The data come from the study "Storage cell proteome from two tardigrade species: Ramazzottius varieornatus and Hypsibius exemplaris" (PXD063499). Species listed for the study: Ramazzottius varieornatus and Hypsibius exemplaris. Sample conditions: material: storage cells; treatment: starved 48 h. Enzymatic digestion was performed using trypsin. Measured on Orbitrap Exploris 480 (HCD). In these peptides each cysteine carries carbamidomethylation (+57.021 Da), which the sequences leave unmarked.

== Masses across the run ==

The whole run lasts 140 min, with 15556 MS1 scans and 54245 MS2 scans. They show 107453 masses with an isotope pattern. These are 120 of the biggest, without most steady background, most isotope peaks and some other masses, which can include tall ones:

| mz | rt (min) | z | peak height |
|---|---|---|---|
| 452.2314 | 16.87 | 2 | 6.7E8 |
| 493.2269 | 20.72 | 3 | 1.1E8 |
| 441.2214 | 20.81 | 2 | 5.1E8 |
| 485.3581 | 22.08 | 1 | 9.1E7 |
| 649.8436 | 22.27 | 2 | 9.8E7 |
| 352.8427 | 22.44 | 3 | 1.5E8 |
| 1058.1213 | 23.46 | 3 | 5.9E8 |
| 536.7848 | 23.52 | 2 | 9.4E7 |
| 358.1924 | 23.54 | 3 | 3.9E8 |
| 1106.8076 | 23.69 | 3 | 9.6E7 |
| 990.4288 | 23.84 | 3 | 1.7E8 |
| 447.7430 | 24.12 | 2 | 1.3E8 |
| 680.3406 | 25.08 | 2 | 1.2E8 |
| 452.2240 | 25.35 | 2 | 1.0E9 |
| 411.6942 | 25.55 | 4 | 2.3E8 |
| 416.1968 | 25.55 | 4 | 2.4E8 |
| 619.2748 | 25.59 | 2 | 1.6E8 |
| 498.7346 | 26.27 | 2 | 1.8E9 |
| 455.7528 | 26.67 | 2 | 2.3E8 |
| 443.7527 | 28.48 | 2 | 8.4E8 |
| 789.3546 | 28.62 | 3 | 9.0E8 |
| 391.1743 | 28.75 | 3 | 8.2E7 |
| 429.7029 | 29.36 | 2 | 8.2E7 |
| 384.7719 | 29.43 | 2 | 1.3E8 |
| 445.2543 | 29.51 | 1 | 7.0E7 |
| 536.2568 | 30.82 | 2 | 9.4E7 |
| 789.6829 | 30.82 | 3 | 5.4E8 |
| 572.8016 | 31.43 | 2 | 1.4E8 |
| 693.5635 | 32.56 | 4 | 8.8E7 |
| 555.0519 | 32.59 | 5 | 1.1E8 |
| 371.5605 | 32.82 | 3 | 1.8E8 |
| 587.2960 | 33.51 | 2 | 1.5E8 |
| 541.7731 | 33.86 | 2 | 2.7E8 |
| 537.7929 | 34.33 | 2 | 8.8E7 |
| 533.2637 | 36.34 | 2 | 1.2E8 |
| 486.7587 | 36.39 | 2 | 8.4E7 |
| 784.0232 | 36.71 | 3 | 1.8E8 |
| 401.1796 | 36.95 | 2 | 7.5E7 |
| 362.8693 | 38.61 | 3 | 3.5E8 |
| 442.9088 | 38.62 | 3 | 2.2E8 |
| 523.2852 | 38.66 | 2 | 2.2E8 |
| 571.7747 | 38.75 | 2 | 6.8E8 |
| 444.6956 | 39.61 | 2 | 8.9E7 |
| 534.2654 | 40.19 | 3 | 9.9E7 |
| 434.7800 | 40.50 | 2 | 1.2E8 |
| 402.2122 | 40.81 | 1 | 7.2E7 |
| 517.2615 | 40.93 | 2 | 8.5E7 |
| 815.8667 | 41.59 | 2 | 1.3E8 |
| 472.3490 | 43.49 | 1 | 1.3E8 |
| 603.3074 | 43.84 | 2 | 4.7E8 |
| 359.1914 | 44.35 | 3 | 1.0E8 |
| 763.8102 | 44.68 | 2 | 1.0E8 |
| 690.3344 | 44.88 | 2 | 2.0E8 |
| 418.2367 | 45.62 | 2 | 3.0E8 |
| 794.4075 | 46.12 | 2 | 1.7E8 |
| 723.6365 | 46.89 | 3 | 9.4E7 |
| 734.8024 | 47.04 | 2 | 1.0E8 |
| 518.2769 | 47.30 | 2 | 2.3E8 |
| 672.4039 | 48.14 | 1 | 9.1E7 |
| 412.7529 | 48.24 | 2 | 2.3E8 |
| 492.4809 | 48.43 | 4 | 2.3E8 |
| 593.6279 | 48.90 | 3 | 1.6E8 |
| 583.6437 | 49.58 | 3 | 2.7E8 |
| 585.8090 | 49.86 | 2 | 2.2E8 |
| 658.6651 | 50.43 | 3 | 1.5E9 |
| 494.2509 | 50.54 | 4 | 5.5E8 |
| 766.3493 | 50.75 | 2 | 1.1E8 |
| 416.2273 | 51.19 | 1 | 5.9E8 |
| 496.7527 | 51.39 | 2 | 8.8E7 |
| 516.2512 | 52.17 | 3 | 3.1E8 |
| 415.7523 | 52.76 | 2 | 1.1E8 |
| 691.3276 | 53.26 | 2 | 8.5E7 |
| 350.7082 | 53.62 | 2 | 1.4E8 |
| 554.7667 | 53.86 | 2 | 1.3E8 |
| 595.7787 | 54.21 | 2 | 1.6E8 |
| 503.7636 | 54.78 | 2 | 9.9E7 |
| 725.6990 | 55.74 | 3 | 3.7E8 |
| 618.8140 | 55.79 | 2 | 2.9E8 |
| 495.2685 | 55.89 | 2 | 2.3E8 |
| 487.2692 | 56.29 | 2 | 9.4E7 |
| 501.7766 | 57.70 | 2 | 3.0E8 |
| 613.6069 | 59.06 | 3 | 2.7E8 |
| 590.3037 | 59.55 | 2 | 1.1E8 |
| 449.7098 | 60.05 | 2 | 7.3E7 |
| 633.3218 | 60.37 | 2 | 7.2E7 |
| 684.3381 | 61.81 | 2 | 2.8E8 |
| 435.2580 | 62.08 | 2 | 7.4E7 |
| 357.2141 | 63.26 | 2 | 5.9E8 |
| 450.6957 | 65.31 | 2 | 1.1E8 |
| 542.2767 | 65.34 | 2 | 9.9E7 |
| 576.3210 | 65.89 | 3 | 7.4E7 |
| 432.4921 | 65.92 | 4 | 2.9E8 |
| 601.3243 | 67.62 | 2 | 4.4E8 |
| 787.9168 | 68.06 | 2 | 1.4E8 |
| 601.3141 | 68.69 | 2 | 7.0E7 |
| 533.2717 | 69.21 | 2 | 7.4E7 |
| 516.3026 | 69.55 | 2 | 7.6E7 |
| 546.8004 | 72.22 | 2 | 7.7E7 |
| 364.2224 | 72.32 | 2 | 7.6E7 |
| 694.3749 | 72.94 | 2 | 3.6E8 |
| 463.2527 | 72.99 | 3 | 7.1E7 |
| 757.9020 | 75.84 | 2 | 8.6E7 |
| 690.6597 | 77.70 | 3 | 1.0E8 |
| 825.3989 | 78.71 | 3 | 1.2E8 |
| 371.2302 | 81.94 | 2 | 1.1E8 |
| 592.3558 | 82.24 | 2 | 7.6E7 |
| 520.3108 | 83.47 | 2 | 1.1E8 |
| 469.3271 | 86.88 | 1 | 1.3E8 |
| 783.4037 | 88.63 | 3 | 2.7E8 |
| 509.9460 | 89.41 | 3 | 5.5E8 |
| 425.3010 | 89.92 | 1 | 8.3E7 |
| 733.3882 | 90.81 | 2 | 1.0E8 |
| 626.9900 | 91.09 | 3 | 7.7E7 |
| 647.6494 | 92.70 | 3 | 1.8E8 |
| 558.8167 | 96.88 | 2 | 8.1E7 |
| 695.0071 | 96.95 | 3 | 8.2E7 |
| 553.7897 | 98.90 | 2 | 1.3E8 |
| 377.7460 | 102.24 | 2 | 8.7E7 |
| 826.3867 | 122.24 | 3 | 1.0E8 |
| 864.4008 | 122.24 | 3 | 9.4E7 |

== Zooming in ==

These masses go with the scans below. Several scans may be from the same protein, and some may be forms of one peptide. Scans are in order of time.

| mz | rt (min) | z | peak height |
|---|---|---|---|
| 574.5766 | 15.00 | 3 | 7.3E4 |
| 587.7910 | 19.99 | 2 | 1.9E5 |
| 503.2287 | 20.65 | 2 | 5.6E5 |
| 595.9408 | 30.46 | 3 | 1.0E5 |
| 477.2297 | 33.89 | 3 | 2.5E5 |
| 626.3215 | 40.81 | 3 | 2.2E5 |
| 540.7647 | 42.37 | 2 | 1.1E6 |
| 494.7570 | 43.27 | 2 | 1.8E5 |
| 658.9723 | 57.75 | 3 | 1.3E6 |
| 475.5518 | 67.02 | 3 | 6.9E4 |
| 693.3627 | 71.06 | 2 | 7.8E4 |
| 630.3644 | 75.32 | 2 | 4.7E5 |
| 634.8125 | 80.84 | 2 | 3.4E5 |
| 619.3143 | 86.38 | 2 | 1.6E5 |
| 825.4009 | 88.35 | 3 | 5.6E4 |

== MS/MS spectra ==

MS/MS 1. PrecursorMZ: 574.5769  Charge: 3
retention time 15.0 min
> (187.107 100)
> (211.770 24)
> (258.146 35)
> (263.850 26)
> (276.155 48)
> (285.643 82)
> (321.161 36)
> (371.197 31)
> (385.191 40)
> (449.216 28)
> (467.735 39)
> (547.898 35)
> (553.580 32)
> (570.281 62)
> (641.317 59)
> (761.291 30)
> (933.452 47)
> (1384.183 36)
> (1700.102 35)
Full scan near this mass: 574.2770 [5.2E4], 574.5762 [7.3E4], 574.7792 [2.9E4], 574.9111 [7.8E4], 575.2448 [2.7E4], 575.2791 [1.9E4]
Assignment: RFEHAQQDGM(+15.99)DDEK (90%)
From: SH3 domain-containing protein (RvY_07674-1, A0A1D1V384)
Annotated peaks: 258.146: y2-H2O | 276.155: y2 | 285.643: b4^2 | 321.161: b5^2 | 385.191: b6^2 | 449.216: b7^2 | 570.281: b4 | 641.317: b5 | 761.291: y7-CH4SO

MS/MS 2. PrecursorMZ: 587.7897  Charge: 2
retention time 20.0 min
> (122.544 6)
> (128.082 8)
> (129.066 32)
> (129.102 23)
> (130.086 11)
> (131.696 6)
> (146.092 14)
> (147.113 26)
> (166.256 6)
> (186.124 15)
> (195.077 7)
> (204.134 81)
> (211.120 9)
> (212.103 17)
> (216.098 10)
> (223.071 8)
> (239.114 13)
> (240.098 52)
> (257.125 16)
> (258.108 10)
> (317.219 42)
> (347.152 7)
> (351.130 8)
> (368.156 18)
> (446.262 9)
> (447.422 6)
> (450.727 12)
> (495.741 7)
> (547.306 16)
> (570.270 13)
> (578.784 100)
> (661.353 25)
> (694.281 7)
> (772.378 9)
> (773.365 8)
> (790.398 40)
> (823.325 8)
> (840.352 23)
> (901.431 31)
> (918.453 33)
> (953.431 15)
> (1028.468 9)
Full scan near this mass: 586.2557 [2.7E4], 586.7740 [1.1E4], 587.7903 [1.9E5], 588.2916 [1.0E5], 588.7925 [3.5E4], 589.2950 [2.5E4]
Assignment: QQQENTELGK (99%)
From: GTP:AMP phosphotransferase, mitochondrial (RvY_05705-1, A0A1D1UYZ3)
Annotated peaks: 129.102: y1-H2O | 130.086: y1-NH3 | 147.113: y1 | 186.124: y2-H2O | 204.134: y2 | 216.098: NT internal | 239.114: b2-H2O | 240.098: b2-NH3 | 257.125: b2 | 258.108: QE internal | 317.219: y3 | 368.156: b3-NH3 | 446.262: y4 | 450.727: y8-H2O^2 | 547.306: y5 | 578.784: p-H2O^2 | 661.353: y6 | 772.378: y7-H2O | 773.365: y7-NH3 | 790.398: y7 | 840.352: b7-H2O | 901.431: y8-NH3 | 918.453: y8 | 953.431: b8-H2O | 1028.468: b9

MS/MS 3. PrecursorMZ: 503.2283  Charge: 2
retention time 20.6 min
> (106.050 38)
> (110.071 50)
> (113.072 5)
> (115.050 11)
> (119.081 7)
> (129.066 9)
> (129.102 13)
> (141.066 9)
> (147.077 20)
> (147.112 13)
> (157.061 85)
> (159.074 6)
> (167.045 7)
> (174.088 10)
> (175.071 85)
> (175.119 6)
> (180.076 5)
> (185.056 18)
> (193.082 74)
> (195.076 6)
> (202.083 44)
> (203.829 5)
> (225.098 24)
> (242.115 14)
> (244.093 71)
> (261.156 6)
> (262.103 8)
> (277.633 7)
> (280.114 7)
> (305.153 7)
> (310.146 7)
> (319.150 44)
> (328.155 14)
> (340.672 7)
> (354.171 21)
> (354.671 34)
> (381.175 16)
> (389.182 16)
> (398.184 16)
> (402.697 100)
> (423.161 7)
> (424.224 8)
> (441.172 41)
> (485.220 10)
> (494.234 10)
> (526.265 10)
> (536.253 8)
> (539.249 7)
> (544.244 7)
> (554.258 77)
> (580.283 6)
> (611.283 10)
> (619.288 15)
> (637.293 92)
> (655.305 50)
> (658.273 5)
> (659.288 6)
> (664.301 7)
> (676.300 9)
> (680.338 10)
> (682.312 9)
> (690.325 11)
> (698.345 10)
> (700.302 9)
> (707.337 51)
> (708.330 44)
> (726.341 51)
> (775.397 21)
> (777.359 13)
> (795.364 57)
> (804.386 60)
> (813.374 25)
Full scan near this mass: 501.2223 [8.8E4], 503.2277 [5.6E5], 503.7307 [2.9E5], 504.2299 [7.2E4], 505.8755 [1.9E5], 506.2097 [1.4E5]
Assignment: unidentified

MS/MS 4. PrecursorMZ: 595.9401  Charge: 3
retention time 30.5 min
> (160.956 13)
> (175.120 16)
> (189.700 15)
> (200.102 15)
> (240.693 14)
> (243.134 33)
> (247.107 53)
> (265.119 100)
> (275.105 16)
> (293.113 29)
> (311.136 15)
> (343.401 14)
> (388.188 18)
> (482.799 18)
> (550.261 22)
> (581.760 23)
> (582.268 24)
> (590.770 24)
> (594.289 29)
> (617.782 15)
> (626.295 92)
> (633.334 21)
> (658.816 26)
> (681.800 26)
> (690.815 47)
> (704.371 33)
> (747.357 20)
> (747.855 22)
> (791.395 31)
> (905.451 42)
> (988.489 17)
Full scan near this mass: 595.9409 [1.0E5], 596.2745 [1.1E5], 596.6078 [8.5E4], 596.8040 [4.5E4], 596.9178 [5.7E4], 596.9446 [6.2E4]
Assignment: EYLEAQM(+15.99)NSAESNKR (99%)
From: GTP:AMP phosphotransferase, mitochondrial (RvY_05705-1, A0A1D1UYZ3)
Annotated peaks: 175.120: y1 | 200.102: AQ internal | 243.134: LE internal | 265.119: a2 | 275.105: b2-H2O | 293.113: b2 | 388.188: b3-H2O | 590.770: y10^2 | 617.782: y11-NH3^2 | 626.295: y11^2 | 633.334: y5 | 658.816: y12-CH4SO^2 | 690.815: y12^2 | 704.371: y6 | 747.357: y13^2 | 747.855: y13^2+i | 905.451: y8 | 988.489: y9-CH4SO

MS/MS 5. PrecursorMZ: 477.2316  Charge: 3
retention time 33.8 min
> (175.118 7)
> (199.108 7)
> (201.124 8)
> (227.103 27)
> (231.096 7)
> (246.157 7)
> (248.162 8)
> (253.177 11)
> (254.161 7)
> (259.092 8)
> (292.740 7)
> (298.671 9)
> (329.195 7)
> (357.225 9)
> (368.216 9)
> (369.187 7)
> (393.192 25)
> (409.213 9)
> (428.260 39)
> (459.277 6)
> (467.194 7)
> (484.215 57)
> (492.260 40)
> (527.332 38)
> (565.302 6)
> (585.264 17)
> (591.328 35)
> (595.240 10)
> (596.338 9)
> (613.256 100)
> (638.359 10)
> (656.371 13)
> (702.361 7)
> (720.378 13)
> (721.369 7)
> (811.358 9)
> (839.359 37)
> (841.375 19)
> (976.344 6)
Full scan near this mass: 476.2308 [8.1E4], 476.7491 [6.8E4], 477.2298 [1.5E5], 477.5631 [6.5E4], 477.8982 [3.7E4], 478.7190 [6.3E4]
Assignment: RPDDEPEVVM(+15.99)AR (99%)
From: GTP:AMP phosphotransferase, mitochondrial (RvY_05705-1, A0A1D1UYZ3)
Annotated peaks: 175.118: y1 | 199.108: EP-CO internal | 227.103: EP internal | 246.157: y2 | 254.161: b2 | 329.195: y3-CH4SO | 369.187: b3 | 393.192: y3 | 409.213: y7^2 | 428.260: y4-CH4SO | 467.194: b4-NH3 | 484.215: b4 | 492.260: y4 | 527.332: y5-CH4SO | 585.264: a5 | 591.328: y5 | 595.240: b5-H2O | 613.256: b5 | 656.371: y6-CH4SO | 702.361: y6-H2O | 720.378: y6 | 811.358: a7 | 839.359: b7

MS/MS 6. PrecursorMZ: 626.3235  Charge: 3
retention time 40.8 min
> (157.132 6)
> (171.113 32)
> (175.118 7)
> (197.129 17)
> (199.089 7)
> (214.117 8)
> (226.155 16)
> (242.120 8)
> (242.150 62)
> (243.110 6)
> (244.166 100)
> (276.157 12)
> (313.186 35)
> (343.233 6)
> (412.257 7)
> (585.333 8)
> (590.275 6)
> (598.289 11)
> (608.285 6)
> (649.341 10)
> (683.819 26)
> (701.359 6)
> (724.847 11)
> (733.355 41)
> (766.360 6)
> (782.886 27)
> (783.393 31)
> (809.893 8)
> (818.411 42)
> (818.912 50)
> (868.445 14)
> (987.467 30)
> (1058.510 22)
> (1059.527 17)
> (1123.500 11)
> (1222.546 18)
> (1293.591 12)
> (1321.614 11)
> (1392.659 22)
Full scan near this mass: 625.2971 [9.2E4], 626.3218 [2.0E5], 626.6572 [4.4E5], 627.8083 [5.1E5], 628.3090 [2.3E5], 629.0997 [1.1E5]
Assignment: AAVAVVNGHAGTEDAGNVPK (99%)
From: Methionine aminopeptidase 2 (RvY_16434-1, A0A1D1VZA6)
Annotated peaks: 171.113: AV internal | 197.129: VP internal | 214.117: VN internal | 226.155: y2-H2O | 242.150: b3 | 243.110: AGN internal | 244.166: y2 | 313.186: b4 | 343.233: y3 | 412.257: b5 | 585.333: y6 | 598.289: y12^2 | 683.819: y14^2 | 724.847: y15-NH3^2 | 733.355: y15^2 | 782.886: y16^2 | 783.393: y16^2+i | 809.893: y17-NH3^2 | 818.411: y17^2 | 818.912: y17^2+i | 987.467: y10 | 1058.510: y11

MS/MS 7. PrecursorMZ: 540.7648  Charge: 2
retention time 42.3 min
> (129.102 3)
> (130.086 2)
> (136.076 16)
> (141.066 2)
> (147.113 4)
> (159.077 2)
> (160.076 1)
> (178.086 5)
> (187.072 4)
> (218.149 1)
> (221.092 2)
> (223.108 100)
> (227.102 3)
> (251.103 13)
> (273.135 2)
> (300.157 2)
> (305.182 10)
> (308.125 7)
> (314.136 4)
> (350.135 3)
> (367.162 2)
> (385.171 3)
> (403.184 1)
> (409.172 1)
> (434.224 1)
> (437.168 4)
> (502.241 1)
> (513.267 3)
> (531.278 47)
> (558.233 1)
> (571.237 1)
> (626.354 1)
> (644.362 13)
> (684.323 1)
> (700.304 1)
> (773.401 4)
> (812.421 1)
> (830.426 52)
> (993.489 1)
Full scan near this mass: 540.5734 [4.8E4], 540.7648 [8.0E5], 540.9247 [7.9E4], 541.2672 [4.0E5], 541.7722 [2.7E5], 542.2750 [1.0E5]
Assignment: SYGEIPESAK (99%)
From: Eukaryotic translation initiation factor 4C (RvY_06963-1, A0A1D1V0E4)
Annotated peaks: 129.102: y1-H2O | 130.086: y1-NH3 | 136.076: imm(Y) | 141.066: SA-H2O internal | 147.113: y1 | 159.077: SA internal | 187.072: GE internal | 218.149: y2 | 221.092: YG internal | 223.108: a2 | 227.102: PE internal | 251.103: b2 | 300.157: GEI internal | 305.182: y3 | 308.125: b3 | 314.136: PES internal | 350.135: YGE internal | 385.171: PESA internal | 409.172: a4 | 434.224: y4 | 437.168: b4 | 513.267: y5-H2O | 531.278: y5 | 626.354: y6-H2O | 644.362: y6 | 773.401: y7 | 812.421: y8-H2O | 830.426: y8 | 993.489: y9

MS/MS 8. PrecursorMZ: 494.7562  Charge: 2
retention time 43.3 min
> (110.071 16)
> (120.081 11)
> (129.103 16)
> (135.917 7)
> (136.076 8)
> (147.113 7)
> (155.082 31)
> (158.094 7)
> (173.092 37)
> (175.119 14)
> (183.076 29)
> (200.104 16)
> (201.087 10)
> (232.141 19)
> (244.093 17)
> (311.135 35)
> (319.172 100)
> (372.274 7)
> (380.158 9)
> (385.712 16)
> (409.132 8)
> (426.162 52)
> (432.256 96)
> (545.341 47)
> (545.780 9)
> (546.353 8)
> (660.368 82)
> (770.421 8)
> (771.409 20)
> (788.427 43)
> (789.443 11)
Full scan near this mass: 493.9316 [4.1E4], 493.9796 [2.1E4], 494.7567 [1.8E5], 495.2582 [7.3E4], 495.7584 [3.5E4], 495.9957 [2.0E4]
Assignment: EAQDLISGR (99%)
From: SH3 domain-containing protein (RvY_07674-1, A0A1D1V384)
Annotated peaks: 158.094: y1-NH3 | 173.092: a2 | 175.119: y1 | 183.076: b2-H2O | 200.104: AQ internal | 201.087: b2 | 232.141: y2 | 244.093: QD internal | 311.135: b3-H2O | 319.172: y3 | 385.712: y7-H2O^2 | 426.162: b4-H2O | 432.256: y4 | 545.341: y5 | 660.368: y6 | 770.421: y7-H2O | 788.427: y7

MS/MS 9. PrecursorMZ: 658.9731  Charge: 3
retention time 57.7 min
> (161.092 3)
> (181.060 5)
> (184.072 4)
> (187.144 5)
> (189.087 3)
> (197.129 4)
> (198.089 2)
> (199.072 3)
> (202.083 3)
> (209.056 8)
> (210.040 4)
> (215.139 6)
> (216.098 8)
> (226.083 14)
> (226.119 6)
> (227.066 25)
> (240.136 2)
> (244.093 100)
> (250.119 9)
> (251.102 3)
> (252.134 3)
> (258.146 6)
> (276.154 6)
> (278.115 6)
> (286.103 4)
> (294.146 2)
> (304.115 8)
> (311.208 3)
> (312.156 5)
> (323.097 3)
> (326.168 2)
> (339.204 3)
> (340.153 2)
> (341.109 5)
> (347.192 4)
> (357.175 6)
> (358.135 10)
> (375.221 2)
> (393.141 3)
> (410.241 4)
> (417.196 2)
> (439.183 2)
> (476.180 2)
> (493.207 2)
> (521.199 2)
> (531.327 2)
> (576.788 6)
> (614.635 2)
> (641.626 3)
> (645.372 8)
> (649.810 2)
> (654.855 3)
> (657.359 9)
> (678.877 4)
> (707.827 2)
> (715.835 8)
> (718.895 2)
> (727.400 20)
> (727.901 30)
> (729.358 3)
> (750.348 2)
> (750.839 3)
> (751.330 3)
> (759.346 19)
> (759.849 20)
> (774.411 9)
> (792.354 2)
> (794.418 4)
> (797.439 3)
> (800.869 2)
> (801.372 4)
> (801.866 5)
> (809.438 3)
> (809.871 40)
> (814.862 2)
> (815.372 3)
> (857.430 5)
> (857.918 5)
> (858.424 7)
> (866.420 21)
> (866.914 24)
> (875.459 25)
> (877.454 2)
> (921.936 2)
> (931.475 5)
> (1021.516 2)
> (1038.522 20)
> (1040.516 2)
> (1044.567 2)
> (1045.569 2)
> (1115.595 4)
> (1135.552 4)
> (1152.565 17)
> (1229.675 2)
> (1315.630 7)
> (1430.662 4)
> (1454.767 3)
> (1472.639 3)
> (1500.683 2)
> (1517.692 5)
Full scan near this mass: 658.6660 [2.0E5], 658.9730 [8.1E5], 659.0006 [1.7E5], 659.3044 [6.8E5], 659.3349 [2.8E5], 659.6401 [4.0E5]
Assignment: DQLTSDYNYTENRVEK (99%)
From: DJ-1/PfpI domain-containing protein (RvY_06597-1, A0A1D1V8Q6)
Annotated peaks: 161.092: TS-CO internal | 187.144: LT-CO internal | 189.087: TS internal | 197.129: LT-H2O internal | 215.139: LT internal | 216.098: a2 | 226.083: b2-H2O | 227.066: b2-NH3 | 244.093: b2 | 250.119: YN-CO internal | 258.146: y2-H2O | 276.154: y2 | 278.115: YN internal | 286.103: TSD-H2O internal | 304.115: TSD internal | 340.153: b3-NH3 | 357.175: b3 | 375.221: y3 | 393.141: DYN internal | 417.196: LTSD internal | 531.327: y4 | 576.788: y9^2 | 645.372: y5 | 649.810: y10-NH3^2 | 715.835: y11^2 | 750.348: y12-H2O^2 | 750.839: y12-NH3^2 | 759.346: y12^2 | 759.849: y12^2+i | 774.411: y6 | 800.869: y13-H2O^2 | 801.372: y13-H2O^2+i | 801.866: y13-H2O^2+2i | 809.871: y13^2 | 858.424: y7-NH3 | 866.420: y14^2 | 866.914: y14^2+i | 875.459: y7 | 921.936: y15-NH3^2 | 1038.522: y8 | 1135.552: y9-NH3 | 1152.565: y9 | 1315.630: y10 | 1430.662: y11 | 1500.683: y12-NH3 | 1517.692: y12

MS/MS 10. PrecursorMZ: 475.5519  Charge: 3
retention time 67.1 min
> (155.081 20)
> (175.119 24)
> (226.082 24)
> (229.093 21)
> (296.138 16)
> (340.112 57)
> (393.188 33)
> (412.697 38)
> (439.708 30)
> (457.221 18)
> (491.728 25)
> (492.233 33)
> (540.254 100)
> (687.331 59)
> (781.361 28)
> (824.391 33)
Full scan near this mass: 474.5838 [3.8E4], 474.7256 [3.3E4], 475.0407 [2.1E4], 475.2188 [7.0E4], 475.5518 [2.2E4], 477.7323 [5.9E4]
Assignment: unassigned

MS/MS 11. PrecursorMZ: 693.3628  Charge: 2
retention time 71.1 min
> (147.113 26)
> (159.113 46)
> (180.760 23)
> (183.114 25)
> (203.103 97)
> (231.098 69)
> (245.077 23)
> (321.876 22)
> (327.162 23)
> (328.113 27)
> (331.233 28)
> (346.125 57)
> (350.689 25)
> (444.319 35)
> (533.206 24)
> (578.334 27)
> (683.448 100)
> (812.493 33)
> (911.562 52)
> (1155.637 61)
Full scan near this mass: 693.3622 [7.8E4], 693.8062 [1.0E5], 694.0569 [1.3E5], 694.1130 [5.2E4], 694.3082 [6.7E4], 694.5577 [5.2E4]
Assignment: TEDEVEPAAILAK (99%)
From: SH3 domain-containing protein (RvY_07674-1, A0A1D1V384)
Annotated peaks: 147.113: y1 | 203.103: a2 | 231.098: b2 | 245.077: ED internal | 328.113: b3-H2O | 331.233: y3 | 346.125: b3 | 444.319: y4 | 683.448: y7 | 812.493: y8 | 911.562: y9 | 1155.637: y11

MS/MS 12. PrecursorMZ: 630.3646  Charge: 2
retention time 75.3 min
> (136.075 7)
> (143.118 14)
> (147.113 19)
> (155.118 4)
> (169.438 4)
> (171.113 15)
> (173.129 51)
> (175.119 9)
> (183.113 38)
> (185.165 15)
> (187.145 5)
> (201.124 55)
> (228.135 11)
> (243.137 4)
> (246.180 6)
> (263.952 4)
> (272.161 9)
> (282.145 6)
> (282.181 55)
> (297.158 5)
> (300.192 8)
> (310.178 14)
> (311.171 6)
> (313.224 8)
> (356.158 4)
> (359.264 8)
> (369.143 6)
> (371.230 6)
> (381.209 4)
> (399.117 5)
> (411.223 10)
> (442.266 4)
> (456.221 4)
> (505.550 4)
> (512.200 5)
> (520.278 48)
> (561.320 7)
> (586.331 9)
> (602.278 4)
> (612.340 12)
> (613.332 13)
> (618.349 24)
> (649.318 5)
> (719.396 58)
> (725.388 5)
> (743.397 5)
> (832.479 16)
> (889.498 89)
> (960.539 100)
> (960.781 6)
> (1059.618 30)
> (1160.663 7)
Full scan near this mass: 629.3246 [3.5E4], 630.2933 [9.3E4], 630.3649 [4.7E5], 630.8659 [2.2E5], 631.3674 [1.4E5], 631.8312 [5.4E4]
Assignment: VTVAGLTGSDLVK (99%)
From: DJ-1/PfpI domain-containing protein (RvY_06597-1, A0A1D1V8Q6)
Annotated peaks: 143.118: VA-CO internal | 147.113: y1 | 171.113: VA internal | 173.129: a2 | 183.113: b2-H2O | 201.124: b2 | 228.135: VAG internal | 246.180: y2 | 272.161: TVA internal | 282.181: b3-H2O | 300.192: b3 | 359.264: y3 | 371.230: b4 | 561.320: y5 | 618.349: y6 | 719.396: y7 | 832.479: y8 | 889.498: y9 | 960.539: y10 | 1059.618: y11 | 1160.663: y12

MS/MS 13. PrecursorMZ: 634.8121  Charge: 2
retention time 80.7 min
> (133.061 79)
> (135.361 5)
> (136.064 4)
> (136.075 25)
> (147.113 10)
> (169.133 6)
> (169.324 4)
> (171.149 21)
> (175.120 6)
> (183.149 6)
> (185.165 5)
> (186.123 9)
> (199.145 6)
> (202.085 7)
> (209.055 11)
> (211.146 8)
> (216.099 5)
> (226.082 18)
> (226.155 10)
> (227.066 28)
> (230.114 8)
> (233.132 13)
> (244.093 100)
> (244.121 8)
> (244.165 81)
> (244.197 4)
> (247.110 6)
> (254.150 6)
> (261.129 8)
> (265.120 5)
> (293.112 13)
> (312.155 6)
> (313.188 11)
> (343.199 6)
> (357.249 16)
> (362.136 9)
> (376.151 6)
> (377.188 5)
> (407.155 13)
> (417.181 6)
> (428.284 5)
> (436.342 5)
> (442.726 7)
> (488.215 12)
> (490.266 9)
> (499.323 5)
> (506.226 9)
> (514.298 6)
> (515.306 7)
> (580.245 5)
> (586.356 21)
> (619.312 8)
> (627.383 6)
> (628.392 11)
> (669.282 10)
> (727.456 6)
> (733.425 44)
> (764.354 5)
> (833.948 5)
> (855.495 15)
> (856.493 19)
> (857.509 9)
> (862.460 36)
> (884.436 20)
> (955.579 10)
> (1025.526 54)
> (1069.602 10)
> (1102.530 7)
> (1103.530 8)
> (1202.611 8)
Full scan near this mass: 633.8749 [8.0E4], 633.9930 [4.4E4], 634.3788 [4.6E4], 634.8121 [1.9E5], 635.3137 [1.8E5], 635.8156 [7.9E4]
Assignment: DQYEFSAALPK (99%)
From: Ammonium transporter AmtB-like domain-containing protein (RvY_18307-1, A0A1D1W5A2)
Annotated peaks: 136.075: imm(Y) | 147.113: y1 | 183.149: LP-CO internal | 211.146: LP internal | 216.099: a2 | 226.082: b2-H2O | 226.155: y2-H2O | 227.066: b2-NH3 | 230.114: SAA internal | 244.093: b2 | 244.165: y2 | 265.120: YE-CO internal | 293.112: YE internal | 343.199: SAAL internal | 357.249: y3 | 407.155: b3 | 428.284: y4 | 499.323: y5 | 586.356: y6 | 733.425: y7 | 862.460: y8 | 1025.526: y9

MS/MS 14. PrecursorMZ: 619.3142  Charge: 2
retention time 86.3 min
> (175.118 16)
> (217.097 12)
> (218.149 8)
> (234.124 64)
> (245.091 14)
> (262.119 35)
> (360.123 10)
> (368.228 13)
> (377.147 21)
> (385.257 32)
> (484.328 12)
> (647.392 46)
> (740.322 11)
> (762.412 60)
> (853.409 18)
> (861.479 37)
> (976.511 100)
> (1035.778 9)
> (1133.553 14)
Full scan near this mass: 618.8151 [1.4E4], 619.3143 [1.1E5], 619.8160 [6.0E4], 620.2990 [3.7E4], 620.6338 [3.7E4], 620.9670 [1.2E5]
Assignment: NFDVDYVPLR (99%)
From: Methionine aminopeptidase 2 (RvY_16434-1, A0A1D1VZA6)
Annotated peaks: 175.118: y1 | 234.124: a2 | 245.091: b2-NH3 | 262.119: b2 | 360.123: b3-NH3 | 368.228: y3-NH3 | 377.147: b3 | 385.257: y3 | 484.328: y4 | 647.392: y5 | 762.412: y6 | 861.479: y7 | 976.511: y8

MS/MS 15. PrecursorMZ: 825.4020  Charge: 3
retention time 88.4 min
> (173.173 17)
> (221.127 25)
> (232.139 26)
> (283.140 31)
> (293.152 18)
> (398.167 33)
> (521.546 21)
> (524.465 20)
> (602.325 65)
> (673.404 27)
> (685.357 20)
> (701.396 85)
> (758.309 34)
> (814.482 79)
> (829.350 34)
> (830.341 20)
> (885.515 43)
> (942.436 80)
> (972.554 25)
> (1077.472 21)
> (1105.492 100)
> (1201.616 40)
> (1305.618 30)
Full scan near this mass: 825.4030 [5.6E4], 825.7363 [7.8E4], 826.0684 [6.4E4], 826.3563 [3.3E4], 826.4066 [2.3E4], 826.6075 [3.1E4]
Assignment: YDAGDHVAIYPANDSALVEQIGR (99%)
From: NADPH--cytochrome P450 reductase (RvY_14527-1, A0A1D1VRN2)
Annotated peaks: 232.139: y2 | 283.140: PAN internal | 293.152: y5-NH3^2 | 398.167: PAND internal | 602.325: y5 | 685.357: y13^2 | 701.396: y6 | 758.309: b7 | 814.482: y7 | 829.350: b8 | 885.515: y8 | 942.436: b9 | 972.554: y9 | 1105.492: b10 | 1201.616: y11

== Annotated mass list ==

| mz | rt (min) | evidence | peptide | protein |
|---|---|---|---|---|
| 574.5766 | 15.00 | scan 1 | RFEHAQQDGM(+15.99)DDEK | SH3 domain-containing protein (A0A1D1V384) |
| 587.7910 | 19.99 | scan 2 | QQQENTELGK | GTP:AMP phosphotransferase, mitochondrial (A0A1D1UYZ3) |
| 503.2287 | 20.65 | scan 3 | unassigned | - |
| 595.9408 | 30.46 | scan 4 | EYLEAQM(+15.99)NSAESNKR | GTP:AMP phosphotransferase, mitochondrial (A0A1D1UYZ3) |
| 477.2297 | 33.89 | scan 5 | RPDDEPEVVM(+15.99)AR | GTP:AMP phosphotransferase, mitochondrial (A0A1D1UYZ3) |
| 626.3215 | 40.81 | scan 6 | AAVAVVNGHAGTEDAGNVPK | Methionine aminopeptidase 2 (A0A1D1VZA6) |
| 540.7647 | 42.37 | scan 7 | SYGEIPESAK | Eukaryotic translation initiation factor 4C (A0A1D1V0E4) |
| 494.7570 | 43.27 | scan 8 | EAQDLISGR | SH3 domain-containing protein (A0A1D1V384) |
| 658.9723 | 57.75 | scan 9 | DQLTSDYNYTENRVEK | DJ-1/PfpI domain-containing protein (A0A1D1V8Q6) |
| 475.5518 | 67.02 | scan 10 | unassigned | - |
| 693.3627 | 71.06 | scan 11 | TEDEVEPAAILAK | SH3 domain-containing protein (A0A1D1V384) |
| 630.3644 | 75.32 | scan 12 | VTVAGLTGSDLVK | DJ-1/PfpI domain-containing protein (A0A1D1V8Q6) |
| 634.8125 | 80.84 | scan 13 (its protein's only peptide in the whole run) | DQYEFSAALPK | Ammonium transporter AmtB-like domain-containing protein (A0A1D1W5A2) (rests on one peptide) |
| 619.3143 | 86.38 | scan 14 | NFDVDYVPLR | Methionine aminopeptidase 2 (A0A1D1VZA6) |
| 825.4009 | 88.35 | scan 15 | YDAGDHVAIYPANDSALVEQIGR | NADPH--cytochrome P450 reductase (A0A1D1VRN2) |

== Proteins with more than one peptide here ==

- Scans 1, 8 and 11: 3 peptides of SH3 domain-containing protein (RvY_07674-1, A0A1D1V384). These scans cover residues 118-130, 300-313 and 329-337 of its 760 residues.
- Scans 2, 4 and 5: 3 peptides of GTP:AMP phosphotransferase, mitochondrial (RvY_05705-1, A0A1D1UYZ3). These scans cover residues 71-80, 187-198 and 236-250 of its 255 residues.
- Scans 6 and 14: 2 peptides of Methionine aminopeptidase 2 (RvY_16434-1, A0A1D1VZA6). These scans cover residues 51-70 and 384-393 of its 476 residues.
- Scans 9 and 12: 2 peptides of DJ-1/PfpI domain-containing protein (RvY_06597-1, A0A1D1V8Q6). These scans cover residues 56-68 and 156-171 of its 211 residues.